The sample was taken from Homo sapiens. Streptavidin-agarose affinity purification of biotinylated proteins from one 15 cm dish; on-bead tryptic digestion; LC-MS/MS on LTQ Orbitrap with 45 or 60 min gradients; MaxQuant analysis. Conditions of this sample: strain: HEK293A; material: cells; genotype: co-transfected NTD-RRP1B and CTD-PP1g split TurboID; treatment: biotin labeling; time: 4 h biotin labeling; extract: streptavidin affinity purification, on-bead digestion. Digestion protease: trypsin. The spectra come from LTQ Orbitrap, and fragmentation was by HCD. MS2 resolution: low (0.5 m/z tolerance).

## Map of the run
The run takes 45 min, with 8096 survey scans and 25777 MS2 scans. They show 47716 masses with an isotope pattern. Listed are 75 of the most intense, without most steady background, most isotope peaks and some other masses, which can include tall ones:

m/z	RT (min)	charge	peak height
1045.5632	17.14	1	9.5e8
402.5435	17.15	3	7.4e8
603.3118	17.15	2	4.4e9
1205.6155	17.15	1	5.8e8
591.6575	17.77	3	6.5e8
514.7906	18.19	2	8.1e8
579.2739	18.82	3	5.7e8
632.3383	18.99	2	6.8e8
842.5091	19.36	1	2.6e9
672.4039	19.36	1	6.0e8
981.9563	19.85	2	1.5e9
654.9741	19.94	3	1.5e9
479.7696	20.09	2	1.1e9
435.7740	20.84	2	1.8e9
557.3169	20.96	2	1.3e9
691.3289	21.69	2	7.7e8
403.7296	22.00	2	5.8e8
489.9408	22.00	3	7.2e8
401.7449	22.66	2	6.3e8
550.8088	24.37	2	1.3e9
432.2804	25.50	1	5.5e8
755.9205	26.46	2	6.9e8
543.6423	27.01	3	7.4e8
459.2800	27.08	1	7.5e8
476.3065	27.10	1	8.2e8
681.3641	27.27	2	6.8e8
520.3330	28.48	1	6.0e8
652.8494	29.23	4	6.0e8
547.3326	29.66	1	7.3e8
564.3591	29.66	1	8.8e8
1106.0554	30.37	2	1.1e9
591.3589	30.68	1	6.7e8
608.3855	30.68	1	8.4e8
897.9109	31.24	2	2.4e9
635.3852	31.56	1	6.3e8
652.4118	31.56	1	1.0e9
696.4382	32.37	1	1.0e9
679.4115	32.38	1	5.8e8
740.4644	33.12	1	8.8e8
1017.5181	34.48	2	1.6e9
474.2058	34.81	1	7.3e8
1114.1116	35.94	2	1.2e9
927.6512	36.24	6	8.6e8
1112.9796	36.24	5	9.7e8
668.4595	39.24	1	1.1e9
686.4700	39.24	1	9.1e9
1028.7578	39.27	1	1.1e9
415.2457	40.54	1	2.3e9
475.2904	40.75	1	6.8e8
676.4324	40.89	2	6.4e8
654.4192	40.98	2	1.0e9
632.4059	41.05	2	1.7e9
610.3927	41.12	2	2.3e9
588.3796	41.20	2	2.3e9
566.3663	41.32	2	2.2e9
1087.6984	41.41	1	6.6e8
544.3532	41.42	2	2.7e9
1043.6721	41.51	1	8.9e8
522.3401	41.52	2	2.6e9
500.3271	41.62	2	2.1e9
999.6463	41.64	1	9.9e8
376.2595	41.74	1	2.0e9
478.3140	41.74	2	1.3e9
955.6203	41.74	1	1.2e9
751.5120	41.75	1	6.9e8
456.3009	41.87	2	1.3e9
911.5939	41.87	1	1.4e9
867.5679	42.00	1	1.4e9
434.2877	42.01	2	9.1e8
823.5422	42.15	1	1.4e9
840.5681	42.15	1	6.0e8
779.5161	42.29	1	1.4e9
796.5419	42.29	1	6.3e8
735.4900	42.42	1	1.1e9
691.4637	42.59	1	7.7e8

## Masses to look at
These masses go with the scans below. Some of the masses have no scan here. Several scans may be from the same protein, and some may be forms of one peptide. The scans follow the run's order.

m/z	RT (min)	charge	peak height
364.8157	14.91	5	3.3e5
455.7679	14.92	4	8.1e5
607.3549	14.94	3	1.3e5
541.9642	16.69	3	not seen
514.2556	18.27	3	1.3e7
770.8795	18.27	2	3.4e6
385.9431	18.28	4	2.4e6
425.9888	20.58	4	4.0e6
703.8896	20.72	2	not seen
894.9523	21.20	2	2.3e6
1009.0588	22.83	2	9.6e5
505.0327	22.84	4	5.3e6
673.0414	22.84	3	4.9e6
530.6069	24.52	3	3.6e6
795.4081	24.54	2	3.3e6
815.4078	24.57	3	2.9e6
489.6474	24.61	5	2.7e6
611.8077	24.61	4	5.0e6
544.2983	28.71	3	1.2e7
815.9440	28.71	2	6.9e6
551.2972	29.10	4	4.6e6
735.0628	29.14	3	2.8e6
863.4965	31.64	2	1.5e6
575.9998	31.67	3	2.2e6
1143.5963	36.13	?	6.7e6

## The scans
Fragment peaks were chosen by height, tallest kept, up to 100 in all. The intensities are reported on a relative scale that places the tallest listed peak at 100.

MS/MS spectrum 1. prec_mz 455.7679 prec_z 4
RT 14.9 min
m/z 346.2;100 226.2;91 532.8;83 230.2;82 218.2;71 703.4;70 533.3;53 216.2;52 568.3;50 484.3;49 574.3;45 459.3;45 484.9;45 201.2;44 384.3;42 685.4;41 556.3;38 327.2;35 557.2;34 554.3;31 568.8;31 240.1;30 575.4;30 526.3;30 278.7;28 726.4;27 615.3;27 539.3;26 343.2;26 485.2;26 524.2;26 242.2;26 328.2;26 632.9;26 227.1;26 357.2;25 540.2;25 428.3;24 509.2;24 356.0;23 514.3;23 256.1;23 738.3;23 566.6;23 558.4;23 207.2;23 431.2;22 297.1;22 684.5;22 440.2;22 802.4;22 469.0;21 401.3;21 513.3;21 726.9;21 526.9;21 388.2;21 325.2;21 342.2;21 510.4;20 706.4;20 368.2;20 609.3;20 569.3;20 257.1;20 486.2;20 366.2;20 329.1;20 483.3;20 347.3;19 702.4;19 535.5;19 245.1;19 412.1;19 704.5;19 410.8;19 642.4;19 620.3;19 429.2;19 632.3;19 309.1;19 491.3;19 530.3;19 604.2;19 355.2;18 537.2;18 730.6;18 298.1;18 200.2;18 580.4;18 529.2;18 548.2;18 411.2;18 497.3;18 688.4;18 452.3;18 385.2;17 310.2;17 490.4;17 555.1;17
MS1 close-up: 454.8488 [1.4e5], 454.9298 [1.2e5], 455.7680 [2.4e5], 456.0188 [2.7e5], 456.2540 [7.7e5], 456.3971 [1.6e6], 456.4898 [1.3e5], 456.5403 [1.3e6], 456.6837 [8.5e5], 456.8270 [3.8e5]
Explained peaks:
ion	m/z
y3 +PRR	428.3
y5 +GA	556.3
y9²⁺	484.3
y10²⁺ +P	532.8
y11²⁺ +A	568.3
y12²⁺ +K	632.3
y14²⁺ +TS	726.4
b3 +ALA	256.1
b7	685.4
b6-H2O or y5-NH3	539.3
Candidates, best first:
- ALAITSKAPPAKDGAPRR, 99%
Source protein: RNA polymerase-associated protein RTF1 homolog (RTF1, Q92541)

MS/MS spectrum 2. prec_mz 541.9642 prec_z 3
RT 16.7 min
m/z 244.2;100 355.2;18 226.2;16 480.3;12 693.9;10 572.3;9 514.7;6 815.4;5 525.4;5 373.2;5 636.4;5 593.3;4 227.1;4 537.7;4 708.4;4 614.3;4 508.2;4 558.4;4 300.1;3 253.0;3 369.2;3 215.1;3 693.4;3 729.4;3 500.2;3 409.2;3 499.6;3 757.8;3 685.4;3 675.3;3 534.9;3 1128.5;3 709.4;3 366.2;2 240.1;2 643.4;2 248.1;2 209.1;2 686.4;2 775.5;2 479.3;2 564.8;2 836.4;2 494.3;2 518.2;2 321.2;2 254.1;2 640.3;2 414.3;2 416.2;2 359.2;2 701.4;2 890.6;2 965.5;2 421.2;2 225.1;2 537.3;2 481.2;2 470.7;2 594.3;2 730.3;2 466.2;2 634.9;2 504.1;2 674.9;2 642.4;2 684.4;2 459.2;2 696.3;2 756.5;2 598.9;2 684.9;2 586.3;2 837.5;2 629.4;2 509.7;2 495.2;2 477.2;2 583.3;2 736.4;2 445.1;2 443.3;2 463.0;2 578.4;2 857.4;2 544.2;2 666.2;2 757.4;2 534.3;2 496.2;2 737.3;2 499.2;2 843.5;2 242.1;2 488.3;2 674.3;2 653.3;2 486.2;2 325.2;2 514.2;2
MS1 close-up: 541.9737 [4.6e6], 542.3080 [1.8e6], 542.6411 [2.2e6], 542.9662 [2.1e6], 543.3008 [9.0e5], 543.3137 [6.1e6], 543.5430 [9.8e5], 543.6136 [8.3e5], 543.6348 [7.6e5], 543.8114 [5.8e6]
Explained peaks:
ion	m/z
b7²⁺	414.3
y2-H2O or b2-H2O	226.2
y2 or b2	244.2
b9-H2O³⁺ or b9-NH3³⁺	355.2
Candidates, best first:
- ENRSPSRRPGRSPK, 30%
Source protein: Serine/threonine-protein kinase PRP4 homolog (PRP4K, Q13523), if the peptide is right

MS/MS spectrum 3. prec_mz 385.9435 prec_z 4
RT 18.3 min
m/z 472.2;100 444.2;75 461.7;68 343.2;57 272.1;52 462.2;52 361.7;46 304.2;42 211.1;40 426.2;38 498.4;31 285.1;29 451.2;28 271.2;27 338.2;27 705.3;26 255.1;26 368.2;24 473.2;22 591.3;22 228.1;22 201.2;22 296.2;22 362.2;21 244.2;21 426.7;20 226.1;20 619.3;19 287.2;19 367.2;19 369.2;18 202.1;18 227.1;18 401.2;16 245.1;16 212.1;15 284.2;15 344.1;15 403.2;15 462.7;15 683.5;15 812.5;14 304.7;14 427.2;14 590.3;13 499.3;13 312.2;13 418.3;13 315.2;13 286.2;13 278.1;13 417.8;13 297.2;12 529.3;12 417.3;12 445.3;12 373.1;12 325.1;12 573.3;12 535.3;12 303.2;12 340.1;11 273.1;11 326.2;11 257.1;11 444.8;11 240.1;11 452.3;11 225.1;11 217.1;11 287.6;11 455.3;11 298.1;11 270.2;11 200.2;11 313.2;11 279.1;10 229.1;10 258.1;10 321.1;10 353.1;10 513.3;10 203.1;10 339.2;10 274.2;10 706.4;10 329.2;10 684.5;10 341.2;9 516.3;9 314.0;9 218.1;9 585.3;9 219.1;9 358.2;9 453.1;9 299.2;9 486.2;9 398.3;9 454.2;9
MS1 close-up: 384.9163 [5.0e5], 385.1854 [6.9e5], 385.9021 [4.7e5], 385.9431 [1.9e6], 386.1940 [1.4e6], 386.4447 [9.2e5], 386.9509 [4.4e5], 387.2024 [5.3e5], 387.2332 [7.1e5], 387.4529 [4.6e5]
Explained peaks:
ion	m/z
y2 +YR	338.2
y3 +I	451.2
y4²⁺ +R	304.2
y5²⁺ +D	361.7
y6²⁺ +E	426.2
y7²⁺ +A	461.7
y8²⁺ +F	535.3
b2 +AR	228.1
b3 +D	343.2
b4 +E	472.2
b5 +F	619.3
b2-NH3	211.1
b3-H2O	325.1
a2	200.2
a3	315.2
a4	444.2
y3 iso1	452.3
b4 iso1	473.2
Candidates, best first:
- ARDEFAEDRIYR, 99%
Source protein: Acetyl-CoA carboxylase 2 (ACACB, O00763)

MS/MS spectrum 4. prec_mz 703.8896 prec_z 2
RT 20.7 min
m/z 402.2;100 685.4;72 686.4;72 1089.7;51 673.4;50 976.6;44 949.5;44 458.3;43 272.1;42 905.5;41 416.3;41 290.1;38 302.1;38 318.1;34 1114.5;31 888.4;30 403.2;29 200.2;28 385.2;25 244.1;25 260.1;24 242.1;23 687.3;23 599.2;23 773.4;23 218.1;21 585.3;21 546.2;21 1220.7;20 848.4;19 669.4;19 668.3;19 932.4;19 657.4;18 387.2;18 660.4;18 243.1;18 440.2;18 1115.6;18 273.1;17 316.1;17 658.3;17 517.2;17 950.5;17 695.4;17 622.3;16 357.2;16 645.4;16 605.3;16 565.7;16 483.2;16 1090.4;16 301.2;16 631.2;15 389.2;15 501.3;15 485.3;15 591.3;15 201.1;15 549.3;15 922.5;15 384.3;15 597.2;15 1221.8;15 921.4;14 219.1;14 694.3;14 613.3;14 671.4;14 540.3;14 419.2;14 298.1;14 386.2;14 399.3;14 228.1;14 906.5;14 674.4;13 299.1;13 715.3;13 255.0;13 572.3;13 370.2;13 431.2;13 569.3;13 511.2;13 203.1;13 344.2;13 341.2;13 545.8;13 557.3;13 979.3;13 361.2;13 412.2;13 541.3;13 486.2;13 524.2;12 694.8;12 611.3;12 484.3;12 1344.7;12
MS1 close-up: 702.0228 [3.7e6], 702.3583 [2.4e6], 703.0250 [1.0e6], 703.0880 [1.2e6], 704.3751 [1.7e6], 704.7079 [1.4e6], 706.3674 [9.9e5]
Explained peaks:
ion	m/z
y2 +LK	260.1
y3 +T	361.2
y4 +P	458.3
y7 +RPH	848.4
y8 +G	905.5
y9 +A	976.6
y10 +L	1089.7
y11 +M	1220.7
b2 +WM	318.1
b3 +L	431.2
b6 +AGR	715.3
b8 +PH	949.5
y3-NH3	344.2
b8-NH3	932.4
a2	290.1
prec-H2O²⁺	694.8
y8 iso1	906.5
b8 iso1	950.5
y11 iso1	1221.8
Candidates, best first:
- WMLAGRPHPTLK, 99%
Source protein: Acetyl-CoA carboxylase 2 (ACACB, O00763)

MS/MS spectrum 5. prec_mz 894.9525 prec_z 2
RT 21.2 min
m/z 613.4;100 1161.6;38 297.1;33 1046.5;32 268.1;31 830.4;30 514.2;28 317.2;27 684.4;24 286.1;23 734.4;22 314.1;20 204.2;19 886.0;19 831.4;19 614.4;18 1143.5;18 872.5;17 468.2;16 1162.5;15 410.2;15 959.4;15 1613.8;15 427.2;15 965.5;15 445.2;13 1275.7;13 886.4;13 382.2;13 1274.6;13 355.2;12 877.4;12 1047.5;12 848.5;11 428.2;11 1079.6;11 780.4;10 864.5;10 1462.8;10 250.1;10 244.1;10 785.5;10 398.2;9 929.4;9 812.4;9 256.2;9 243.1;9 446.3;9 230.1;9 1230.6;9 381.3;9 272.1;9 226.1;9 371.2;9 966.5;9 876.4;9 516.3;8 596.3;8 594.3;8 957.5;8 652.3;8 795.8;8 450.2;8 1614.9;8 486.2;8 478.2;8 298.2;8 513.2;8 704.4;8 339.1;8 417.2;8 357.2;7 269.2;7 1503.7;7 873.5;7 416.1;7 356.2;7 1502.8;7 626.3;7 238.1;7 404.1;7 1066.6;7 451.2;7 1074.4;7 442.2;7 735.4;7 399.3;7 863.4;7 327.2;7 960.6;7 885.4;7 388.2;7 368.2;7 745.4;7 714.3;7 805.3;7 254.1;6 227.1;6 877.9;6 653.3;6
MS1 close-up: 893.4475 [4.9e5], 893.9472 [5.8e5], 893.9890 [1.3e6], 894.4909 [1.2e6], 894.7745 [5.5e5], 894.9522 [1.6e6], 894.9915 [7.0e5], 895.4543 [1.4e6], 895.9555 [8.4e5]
Explained peaks:
ion	m/z
y2 +GK	204.2
y3 +L	317.2
y4 +Q	445.2
y5 +A	516.3
y6 +P	613.4
y7 +A	684.4
y8 +T	785.5
y9 +S	872.5
y10 +S	959.4
y11 +S	1046.5
y12 +D	1161.6
y13 +L	1274.6
y15 +ST	1462.8
y16²⁺ +P	780.4
b3 +SAA	230.1
b4 +P	327.2
b9	830.4
y4-H2O	427.2
y6-NH3	596.3
y17-NH3	1613.8
b9-H2O	812.4
prec-H2O²⁺	886.0
y6 iso1	614.4
b9 iso1	831.4
y9 iso1	873.5
y10 iso1	960.6
y11 iso1	1047.5
y12 iso1	1162.5
Candidates, best first:
- SAAPSTLDSSSTAPAQLGK, 99%
Source protein: Signal recognition particle receptor subunit beta (SRPRB, Q9Y5M8)

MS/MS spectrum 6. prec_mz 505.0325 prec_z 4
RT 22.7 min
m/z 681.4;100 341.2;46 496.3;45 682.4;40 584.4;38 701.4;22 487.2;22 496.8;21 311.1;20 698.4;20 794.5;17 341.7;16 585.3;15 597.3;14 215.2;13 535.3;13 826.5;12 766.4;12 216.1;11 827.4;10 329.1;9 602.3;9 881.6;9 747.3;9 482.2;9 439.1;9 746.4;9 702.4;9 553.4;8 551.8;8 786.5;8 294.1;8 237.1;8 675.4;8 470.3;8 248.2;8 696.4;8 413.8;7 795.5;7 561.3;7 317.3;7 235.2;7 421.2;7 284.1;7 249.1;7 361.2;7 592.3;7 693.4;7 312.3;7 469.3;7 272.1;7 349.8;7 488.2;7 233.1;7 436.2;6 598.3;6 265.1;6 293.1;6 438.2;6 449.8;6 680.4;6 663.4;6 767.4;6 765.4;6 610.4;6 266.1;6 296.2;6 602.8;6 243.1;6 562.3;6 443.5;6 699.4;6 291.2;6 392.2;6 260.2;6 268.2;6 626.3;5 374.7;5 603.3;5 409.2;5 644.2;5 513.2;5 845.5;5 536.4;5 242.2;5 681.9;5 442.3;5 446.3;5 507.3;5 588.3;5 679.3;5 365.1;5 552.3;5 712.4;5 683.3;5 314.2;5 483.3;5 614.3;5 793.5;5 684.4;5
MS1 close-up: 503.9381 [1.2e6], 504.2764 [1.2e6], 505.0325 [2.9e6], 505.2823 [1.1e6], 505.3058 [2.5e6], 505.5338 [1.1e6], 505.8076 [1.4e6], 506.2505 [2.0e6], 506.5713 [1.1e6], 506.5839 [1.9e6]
Explained peaks:
ion	m/z
y2 +LK	260.2
y4 +SV	446.3
y5 +D	561.3
y6 +H	698.4
y7 +K	826.5
y9²⁺ +YL	551.8
y10²⁺ +T	602.3
b5²⁺	294.1
b6 +N	701.4
y3-H2O	341.2
y6-NH3	681.4
b13²⁺ or a7	786.5
y6 iso1	699.4
b6 iso1	702.4
Candidates, best first:
- STIRENITYLKHDSVLK, 99%
Source protein: Acetyl-CoA carboxylase 2 (ACACB, O00763)

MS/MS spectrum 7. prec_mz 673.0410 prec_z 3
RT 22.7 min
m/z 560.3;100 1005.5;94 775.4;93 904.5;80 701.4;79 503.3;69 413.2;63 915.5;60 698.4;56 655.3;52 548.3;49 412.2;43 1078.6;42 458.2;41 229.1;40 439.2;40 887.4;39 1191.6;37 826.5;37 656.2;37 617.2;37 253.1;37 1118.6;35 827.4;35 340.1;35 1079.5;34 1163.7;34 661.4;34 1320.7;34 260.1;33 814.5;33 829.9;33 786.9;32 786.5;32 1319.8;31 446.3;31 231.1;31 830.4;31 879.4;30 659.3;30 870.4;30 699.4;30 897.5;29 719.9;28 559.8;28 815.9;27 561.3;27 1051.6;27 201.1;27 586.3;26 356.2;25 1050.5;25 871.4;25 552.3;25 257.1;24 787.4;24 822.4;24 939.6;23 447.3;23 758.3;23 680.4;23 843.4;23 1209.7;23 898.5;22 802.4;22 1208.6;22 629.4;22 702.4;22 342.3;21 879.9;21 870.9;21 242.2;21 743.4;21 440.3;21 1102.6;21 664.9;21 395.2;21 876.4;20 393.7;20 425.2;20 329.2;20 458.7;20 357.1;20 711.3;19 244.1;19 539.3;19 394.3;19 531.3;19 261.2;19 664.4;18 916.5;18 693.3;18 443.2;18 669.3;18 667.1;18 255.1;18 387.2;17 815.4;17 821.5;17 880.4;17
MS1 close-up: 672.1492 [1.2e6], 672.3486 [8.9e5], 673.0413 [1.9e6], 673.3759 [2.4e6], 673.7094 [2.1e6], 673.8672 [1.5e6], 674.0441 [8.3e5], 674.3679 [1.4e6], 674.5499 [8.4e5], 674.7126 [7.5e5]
Same neutral mass as scan 6, in a different charge state and at about the same time. Recurring here: scan 6's b6, y2, y4, y5, y6, y7 and y9²⁺.
Explained peaks:
ion	m/z
y2 +LK	260.1
y4 +SV	446.3
y5 +D	561.3
y6 +H	698.4
y7 +K	826.5
y8 +L	939.6
y9 +Y	1102.6
y9²⁺	552.3
y11²⁺ +IT	659.3
b6	701.4
b7 +I	814.5
b8 +T	915.5
b8²⁺	458.7
b9 +Y	1078.6
b10 +L	1191.6
b11 +K	1319.8
b13²⁺ +HD	786.5
b14²⁺ +S	829.9
b15²⁺ +V	879.4
y2-H2O	242.2
y3-NH3	342.3
b8-H2O	897.5
b12-H2O²⁺	719.9
b15-H2O²⁺	870.4
prec-H2O³⁺	667.1
y6 iso1	699.4
b6 iso1	702.4
b7 iso1	815.4
b8 iso1	916.5
b9 iso1	1079.5
Candidates, best first:
- STIRENITYLKHDSVLK, 99%
Source protein: Acetyl-CoA carboxylase 2 (ACACB, O00763)

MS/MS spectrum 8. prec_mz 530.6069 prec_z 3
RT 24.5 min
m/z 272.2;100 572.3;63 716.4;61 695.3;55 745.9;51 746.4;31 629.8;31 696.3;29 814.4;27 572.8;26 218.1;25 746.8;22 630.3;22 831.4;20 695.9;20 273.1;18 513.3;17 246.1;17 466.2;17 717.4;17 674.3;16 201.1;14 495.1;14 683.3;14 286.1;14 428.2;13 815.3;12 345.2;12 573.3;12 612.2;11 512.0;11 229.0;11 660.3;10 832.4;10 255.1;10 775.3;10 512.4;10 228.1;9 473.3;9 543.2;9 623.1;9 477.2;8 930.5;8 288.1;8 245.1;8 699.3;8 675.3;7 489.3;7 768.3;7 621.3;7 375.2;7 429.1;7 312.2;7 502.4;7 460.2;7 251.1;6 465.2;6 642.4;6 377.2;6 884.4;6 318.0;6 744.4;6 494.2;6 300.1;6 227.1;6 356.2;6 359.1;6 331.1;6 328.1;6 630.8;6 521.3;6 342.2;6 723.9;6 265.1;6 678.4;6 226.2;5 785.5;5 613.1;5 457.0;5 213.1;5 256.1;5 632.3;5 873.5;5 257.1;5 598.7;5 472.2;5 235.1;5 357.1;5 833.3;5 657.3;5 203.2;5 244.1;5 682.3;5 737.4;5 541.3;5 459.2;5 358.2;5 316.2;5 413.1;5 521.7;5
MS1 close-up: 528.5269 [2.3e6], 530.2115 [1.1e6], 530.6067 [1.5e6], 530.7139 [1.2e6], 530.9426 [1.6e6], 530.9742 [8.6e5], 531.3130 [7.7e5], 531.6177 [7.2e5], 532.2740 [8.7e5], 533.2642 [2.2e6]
Explained peaks:
ion	m/z
y3 +LSR	375.2
y8	831.4
y11²⁺ +GRV	572.3
y12²⁺ +D	629.8
y13²⁺ +M	695.3
y14²⁺ +T	745.9
b2 +VT	201.1
b8	873.5
y4-NH3	473.3
b8-H2O²⁺	428.2
y6 or b6	660.3
y8 iso1	832.4
Candidates, best first:
- VTMDGRVNGGLN[Deamidated]LSR, 65%
- VTMDGRVN[Deamidated]GGLNLSR, 30%
Positional isomers that this scan does not fully resolve.
Source protein: Protein phosphatase 1G (PPM1G, O15355)

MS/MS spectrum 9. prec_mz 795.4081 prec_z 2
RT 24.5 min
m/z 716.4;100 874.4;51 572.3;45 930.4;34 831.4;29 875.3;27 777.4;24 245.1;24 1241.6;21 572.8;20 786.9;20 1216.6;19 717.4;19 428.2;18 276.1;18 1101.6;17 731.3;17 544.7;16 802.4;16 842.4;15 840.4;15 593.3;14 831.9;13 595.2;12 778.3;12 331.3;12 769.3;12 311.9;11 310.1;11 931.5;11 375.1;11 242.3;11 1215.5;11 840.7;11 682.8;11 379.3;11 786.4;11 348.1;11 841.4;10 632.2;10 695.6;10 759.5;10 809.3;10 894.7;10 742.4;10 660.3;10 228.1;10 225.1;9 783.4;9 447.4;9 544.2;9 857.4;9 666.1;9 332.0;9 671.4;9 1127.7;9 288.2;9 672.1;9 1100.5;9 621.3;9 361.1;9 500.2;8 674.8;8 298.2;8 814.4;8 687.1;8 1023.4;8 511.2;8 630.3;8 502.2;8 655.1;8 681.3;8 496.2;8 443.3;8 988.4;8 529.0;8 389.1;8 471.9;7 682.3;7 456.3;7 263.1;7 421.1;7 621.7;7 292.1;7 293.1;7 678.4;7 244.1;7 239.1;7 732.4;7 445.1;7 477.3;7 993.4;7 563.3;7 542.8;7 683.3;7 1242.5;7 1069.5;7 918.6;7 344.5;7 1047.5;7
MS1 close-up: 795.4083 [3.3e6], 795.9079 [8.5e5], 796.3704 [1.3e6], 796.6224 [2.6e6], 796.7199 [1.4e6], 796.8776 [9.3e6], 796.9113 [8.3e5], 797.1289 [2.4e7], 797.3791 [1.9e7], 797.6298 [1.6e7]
Explained peaks:
ion	m/z
y3 +LSR	375.1
y7	716.4
y8 +N[Deamidated]	831.4
y9 +V	930.4
y11²⁺ +GR	572.3
b3 +VTM	332.0
b6 +DGR	660.3
b8 +VN[Deamidated]	874.4
b10 +GG	988.4
b12 +LN	1215.5
y2-H2O	244.1
y2-NH3	245.1
y10-NH3	1069.5
y12-NH3	1241.6
b8-NH3	857.4
a7	731.3
prec-H2O²⁺	786.4
y7 iso1	717.4
b8 iso1	875.3
y12-NH3 iso1	1242.5
Candidates, best first:
- VTMDGRVN[Deamidated]GGLNLSR, 99%
Source protein: Protein phosphatase 1G (PPM1G, O15355)

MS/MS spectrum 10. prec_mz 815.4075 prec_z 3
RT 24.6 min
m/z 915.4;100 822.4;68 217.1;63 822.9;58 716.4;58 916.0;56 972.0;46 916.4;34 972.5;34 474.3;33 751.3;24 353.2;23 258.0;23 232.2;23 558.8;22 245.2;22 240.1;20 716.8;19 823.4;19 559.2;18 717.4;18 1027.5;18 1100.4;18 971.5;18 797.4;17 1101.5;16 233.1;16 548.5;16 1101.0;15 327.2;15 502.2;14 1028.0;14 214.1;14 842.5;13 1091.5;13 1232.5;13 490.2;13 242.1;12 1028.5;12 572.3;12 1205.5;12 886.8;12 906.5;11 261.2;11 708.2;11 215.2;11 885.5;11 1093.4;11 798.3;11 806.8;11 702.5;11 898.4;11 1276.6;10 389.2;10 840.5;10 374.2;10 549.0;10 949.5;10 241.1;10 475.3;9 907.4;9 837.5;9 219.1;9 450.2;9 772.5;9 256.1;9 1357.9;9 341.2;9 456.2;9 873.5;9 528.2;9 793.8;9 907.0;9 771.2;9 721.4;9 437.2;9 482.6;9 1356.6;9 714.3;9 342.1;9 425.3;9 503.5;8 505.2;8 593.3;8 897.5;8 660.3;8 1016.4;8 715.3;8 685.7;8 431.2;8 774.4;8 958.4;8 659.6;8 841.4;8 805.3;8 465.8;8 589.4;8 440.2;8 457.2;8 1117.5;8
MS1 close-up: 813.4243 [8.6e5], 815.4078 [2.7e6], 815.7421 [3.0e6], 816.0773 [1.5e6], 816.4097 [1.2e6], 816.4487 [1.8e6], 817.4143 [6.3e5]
Explained peaks:
ion	m/z
y2 +GR	232.2
y4 +LE	474.3
y5 +D	589.4
y7 +RK	873.5
y11³⁺	440.2
y12²⁺ +L	716.4
y14²⁺ +PD	822.4
y16²⁺ +GE	915.4
y17²⁺ +L	972.0
b2 +LM	245.2
b3 +E	374.2
b4 +Q	502.2
b8	898.4
y2-H2O	214.1
y4-H2O	456.2
a2	217.1
y4 iso1	475.3
Candidates, best first:
- LMEQLGEPDLSDKDRKDLEGR, 99%
Source protein: Acetyl-CoA carboxylase 2 (ACACB, O00763)

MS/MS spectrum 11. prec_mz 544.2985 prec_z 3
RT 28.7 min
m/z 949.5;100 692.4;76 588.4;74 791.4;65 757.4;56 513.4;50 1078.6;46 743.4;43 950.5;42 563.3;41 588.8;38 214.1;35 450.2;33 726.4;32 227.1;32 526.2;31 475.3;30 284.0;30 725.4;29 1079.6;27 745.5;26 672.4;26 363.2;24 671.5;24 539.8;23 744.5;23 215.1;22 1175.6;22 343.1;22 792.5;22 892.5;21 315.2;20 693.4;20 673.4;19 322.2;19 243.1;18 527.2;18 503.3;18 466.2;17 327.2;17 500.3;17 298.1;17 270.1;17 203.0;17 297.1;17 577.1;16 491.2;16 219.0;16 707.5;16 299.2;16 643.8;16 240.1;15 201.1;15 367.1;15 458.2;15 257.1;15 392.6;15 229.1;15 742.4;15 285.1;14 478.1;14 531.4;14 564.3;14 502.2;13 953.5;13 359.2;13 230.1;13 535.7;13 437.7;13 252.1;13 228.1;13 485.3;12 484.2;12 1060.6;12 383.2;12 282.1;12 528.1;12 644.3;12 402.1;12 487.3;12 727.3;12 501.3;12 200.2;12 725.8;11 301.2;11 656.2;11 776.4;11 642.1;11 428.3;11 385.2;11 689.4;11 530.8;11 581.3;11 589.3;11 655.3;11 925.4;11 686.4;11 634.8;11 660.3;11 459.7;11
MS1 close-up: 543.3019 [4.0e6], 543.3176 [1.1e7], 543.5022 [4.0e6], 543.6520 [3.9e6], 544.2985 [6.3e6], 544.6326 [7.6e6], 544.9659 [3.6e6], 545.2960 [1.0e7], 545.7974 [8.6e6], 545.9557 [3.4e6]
Explained peaks:
ion	m/z
y2 +FR	322.2
y3 +K	450.2
y4 +I	563.3
y5 +E	692.4
y6 +V	791.4
y7 +T	892.5
y8 +G	949.5
y8²⁺	475.3
y9 +E	1078.6
y9²⁺	539.8
y10 +P	1175.6
y10²⁺	588.4
b3 +GGV	214.1
b4 +L	327.2
b13²⁺	655.3
y4 iso1	564.3
y5 iso1	693.4
y6 iso1	792.5
y8 iso1	950.5
y9 iso1	1079.6
Candidates, best first:
- GGVLEPEGTVEIKFR, 99%
Source protein: Acetyl-CoA carboxylase 2 (ACACB, O00763)

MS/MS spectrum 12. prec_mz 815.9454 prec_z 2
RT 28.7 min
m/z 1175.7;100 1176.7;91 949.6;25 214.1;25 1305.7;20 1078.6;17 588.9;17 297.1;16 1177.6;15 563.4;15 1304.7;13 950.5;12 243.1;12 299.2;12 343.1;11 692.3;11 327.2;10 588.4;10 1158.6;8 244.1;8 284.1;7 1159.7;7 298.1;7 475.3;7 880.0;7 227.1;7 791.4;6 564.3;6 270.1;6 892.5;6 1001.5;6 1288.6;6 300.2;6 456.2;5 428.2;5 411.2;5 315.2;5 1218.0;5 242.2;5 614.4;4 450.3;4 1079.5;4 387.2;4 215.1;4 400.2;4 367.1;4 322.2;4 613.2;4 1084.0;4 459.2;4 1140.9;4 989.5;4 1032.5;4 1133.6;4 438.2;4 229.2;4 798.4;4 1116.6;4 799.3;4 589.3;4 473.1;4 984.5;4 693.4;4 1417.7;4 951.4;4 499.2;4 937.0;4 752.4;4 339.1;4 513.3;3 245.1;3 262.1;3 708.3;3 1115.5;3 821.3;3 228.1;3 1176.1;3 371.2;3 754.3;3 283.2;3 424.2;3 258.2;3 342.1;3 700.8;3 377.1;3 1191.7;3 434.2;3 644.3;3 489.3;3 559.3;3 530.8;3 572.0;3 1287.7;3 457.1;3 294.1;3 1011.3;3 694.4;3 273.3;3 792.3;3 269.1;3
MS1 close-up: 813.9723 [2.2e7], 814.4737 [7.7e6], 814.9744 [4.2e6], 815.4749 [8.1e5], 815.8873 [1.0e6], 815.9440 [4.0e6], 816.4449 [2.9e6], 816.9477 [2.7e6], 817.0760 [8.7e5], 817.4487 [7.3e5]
The same neutral mass as scan 11, at another charge and at about the same time. Recurring here: that scan's y3, y4, y5, y7, y8, y9, y10 and y10²⁺.
Explained peaks:
ion	m/z
y2 +FR	322.2
y3 +K	450.3
y4 +I	563.4
y5 +E	692.3
y7 +TV	892.5
y8 +G	949.6
y9 +E	1078.6
y10 +P	1175.7
y10²⁺	588.4
y11 +E	1304.7
y12 +L	1417.7
b3 +GGV	214.1
b4 +L	327.2
b5 +E	456.2
y10-NH3	1158.6
y11-NH3	1287.7
a4	299.2
a5	428.2
y4 iso1	564.3
y5 iso1	693.4
y8 iso1	950.5
y9 iso1	1079.5
y10-NH3 iso1	1159.7
Candidates, best first:
- GGVLEPEGTVEIKFR, 99%
Source protein: Acetyl-CoA carboxylase 2 (ACACB, O00763)

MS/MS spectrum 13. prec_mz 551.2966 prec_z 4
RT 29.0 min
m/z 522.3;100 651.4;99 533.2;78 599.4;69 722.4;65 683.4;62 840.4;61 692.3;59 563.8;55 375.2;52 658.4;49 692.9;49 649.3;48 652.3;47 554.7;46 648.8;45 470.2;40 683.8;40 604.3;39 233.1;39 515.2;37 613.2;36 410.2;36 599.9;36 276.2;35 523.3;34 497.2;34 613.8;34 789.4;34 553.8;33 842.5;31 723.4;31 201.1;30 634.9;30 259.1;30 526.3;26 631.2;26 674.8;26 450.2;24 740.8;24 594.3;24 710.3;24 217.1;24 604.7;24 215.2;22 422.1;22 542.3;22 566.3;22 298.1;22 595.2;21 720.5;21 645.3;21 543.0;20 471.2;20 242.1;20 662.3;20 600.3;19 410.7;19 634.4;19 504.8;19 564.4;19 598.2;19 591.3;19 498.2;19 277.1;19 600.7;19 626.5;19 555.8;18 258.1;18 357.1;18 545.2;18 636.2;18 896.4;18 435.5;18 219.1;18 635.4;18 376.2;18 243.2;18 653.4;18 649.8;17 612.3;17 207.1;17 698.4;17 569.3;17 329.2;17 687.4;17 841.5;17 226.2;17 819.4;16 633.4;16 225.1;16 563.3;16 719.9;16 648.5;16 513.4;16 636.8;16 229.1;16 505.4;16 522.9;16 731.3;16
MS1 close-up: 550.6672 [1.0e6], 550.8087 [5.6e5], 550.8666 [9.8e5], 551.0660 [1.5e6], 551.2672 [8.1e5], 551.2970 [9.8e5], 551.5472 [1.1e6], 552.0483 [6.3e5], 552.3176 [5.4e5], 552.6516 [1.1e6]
Explained peaks:
ion	m/z
y2 +TR	276.2
y3 +V	375.2
y4 +F	522.3
y5 +E	651.4
y6 +A	722.4
y7 +P	819.4
y13²⁺	720.5
b2 +KL	242.1
b4 +DL	470.2
b8²⁺	513.4
b9²⁺ +T	563.8
b10²⁺ +V	613.2
b11²⁺ +A	649.3
y2-NH3	259.1
y5-H2O	633.4
y5-NH3	634.4
a3	329.2
b12²⁺ or y18³⁺	692.3
y3 iso1	376.2
y5 iso1	652.3
y6 iso1	723.4
Candidates, best first:
- KLDLHRDFTVASPAEFVTR, 99%
Source protein: Acetyl-CoA carboxylase 2 (ACACB, O00763)

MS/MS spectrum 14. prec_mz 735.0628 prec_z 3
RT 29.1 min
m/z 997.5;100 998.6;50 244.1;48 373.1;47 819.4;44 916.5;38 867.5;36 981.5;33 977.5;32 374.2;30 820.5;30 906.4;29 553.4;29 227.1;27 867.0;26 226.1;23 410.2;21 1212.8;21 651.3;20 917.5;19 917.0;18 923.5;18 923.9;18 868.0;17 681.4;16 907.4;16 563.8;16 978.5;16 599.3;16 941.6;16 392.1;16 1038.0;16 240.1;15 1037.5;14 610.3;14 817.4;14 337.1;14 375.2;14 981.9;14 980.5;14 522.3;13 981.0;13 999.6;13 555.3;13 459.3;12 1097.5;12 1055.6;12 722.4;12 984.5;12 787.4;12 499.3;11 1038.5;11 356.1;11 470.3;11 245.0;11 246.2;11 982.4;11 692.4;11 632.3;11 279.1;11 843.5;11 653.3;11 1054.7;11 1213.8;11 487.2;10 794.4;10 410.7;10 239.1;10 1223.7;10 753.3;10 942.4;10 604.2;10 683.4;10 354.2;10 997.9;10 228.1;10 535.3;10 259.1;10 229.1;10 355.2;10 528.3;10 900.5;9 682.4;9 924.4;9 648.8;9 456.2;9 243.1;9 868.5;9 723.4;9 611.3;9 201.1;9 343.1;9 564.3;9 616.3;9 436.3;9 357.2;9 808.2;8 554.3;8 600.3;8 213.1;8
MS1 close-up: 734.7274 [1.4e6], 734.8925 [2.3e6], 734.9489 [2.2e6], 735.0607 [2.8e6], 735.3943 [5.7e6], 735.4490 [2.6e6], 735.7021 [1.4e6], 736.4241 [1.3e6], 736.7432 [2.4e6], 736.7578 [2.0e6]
Explained peaks:
ion	m/z
y4	522.3
y5 +E	651.3
y6 +A	722.4
y7 +P	819.4
y8 +S	906.4
y9 +A	977.5
y15²⁺	867.0
y16²⁺ +L	923.5
y17²⁺ +D	981.5
y18²⁺ +L	1037.5
b4	470.3
b9²⁺	563.8
b11²⁺ +VA	648.8
a8	997.5
b12²⁺ or y18³⁺	692.4
y7 iso1	820.5
y8 iso1	907.4
y9 iso1	978.5
Candidates, best first:
- KLDLHRDFTVASPAEFVTR picked at isotope +1, 99%
Source protein: Acetyl-CoA carboxylase 2 (ACACB, O00763)

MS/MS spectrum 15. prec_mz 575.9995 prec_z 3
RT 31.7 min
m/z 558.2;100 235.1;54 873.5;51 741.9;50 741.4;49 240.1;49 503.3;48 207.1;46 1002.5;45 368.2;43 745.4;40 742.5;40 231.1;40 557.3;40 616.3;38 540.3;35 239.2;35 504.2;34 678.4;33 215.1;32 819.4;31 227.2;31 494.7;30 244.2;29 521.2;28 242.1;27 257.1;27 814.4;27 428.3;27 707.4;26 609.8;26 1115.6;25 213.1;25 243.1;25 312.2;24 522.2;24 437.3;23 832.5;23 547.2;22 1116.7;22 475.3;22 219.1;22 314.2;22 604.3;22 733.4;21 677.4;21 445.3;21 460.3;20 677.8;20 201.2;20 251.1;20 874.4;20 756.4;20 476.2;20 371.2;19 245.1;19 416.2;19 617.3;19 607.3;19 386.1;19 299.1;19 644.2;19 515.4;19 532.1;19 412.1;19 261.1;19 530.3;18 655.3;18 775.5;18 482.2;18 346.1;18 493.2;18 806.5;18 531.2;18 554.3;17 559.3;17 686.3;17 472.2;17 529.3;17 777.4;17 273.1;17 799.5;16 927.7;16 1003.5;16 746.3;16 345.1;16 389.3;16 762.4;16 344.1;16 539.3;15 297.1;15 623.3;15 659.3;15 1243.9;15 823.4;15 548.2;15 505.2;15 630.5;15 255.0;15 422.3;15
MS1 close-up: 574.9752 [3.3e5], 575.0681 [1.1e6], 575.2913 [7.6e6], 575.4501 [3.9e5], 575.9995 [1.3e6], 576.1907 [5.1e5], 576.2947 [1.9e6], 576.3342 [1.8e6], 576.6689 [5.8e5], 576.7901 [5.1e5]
Explained peaks:
ion	m/z
y3 +TLR	389.3
y4 +N	503.3
y5 +L	616.3
y6 +E	745.4
y7 +K	873.5
y7²⁺	437.3
y8 +E	1002.5
y9 +L	1115.6
y9²⁺	558.2
y11²⁺ +QQ	686.3
b2 +LI	227.2
y3-H2O	371.2
y5 iso1	617.3
y6 iso1	746.3
y7 iso1	874.4
y8 iso1	1003.5
y9 iso1	1116.7
Candidates, best first:
- LIQQQLEKELNTLR, 99%
Source protein: Signal recognition particle receptor subunit beta (SRPRB, Q9Y5M8)

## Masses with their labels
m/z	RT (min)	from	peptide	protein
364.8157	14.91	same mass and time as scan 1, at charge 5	ALAITSKAPPAKDGAPRR	RTF1
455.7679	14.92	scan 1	ALAITSKAPPAKDGAPRR	RTF1
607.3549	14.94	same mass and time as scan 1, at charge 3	ALAITSKAPPAKDGAPRR	RTF1
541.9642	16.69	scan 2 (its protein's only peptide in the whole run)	ENRSPSRRPGRSPK (only a guess)	PRP4K, if the peptide is right (rests on one peptide)
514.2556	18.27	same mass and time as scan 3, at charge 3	ARDEFAEDRIYR	ACACB
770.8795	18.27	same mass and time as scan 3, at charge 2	ARDEFAEDRIYR	ACACB
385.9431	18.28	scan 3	ARDEFAEDRIYR	ACACB
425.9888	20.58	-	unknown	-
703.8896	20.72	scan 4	WMLAGRPHPTLK	ACACB
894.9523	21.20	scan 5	SAAPSTLDSSSTAPAQLGK	SRPRB
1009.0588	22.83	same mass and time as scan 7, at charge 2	STIRENITYLKHDSVLK	ACACB
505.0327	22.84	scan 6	STIRENITYLKHDSVLK	ACACB
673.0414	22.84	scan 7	STIRENITYLKHDSVLK	ACACB
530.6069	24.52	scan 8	VTMDGRVNGGLN[Deamidated]LSR (site uncertain)	PPM1G
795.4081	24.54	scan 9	VTMDGRVN[Deamidated]GGLNLSR	PPM1G
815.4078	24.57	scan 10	LMEQLGEPDLSDKDRKDLEGR	ACACB
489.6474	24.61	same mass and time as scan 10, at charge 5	LMEQLGEPDLSDKDRKDLEGR	ACACB
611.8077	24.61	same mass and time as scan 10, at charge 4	LMEQLGEPDLSDKDRKDLEGR	ACACB
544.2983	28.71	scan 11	GGVLEPEGTVEIKFR	ACACB
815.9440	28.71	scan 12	GGVLEPEGTVEIKFR	ACACB
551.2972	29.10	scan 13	KLDLHRDFTVASPAEFVTR	ACACB
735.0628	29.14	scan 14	KLDLHRDFTVASPAEFVTR picked at isotope +1	ACACB
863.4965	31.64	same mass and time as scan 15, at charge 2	LIQQQLEKELNTLR	SRPRB
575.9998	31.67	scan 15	LIQQQLEKELNTLR	SRPRB
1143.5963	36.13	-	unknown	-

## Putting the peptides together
- Scans 3, 4, 6, 7, 10, 11, 12, 13 and 14: 6 peptides of Acetyl-CoA carboxylase 2 (ACACB, O00763). These scans cover residues 235-253, 1479-1490, 2047-2058, 2226-2240, 2258-2278 and 2397-2413 of its 2458 residues.
- Scans 5 and 15: 2 peptides of Signal recognition particle receptor subunit beta (SRPRB, Q9Y5M8). These scans cover residues 192-205 and 209-227 of its 271 residues.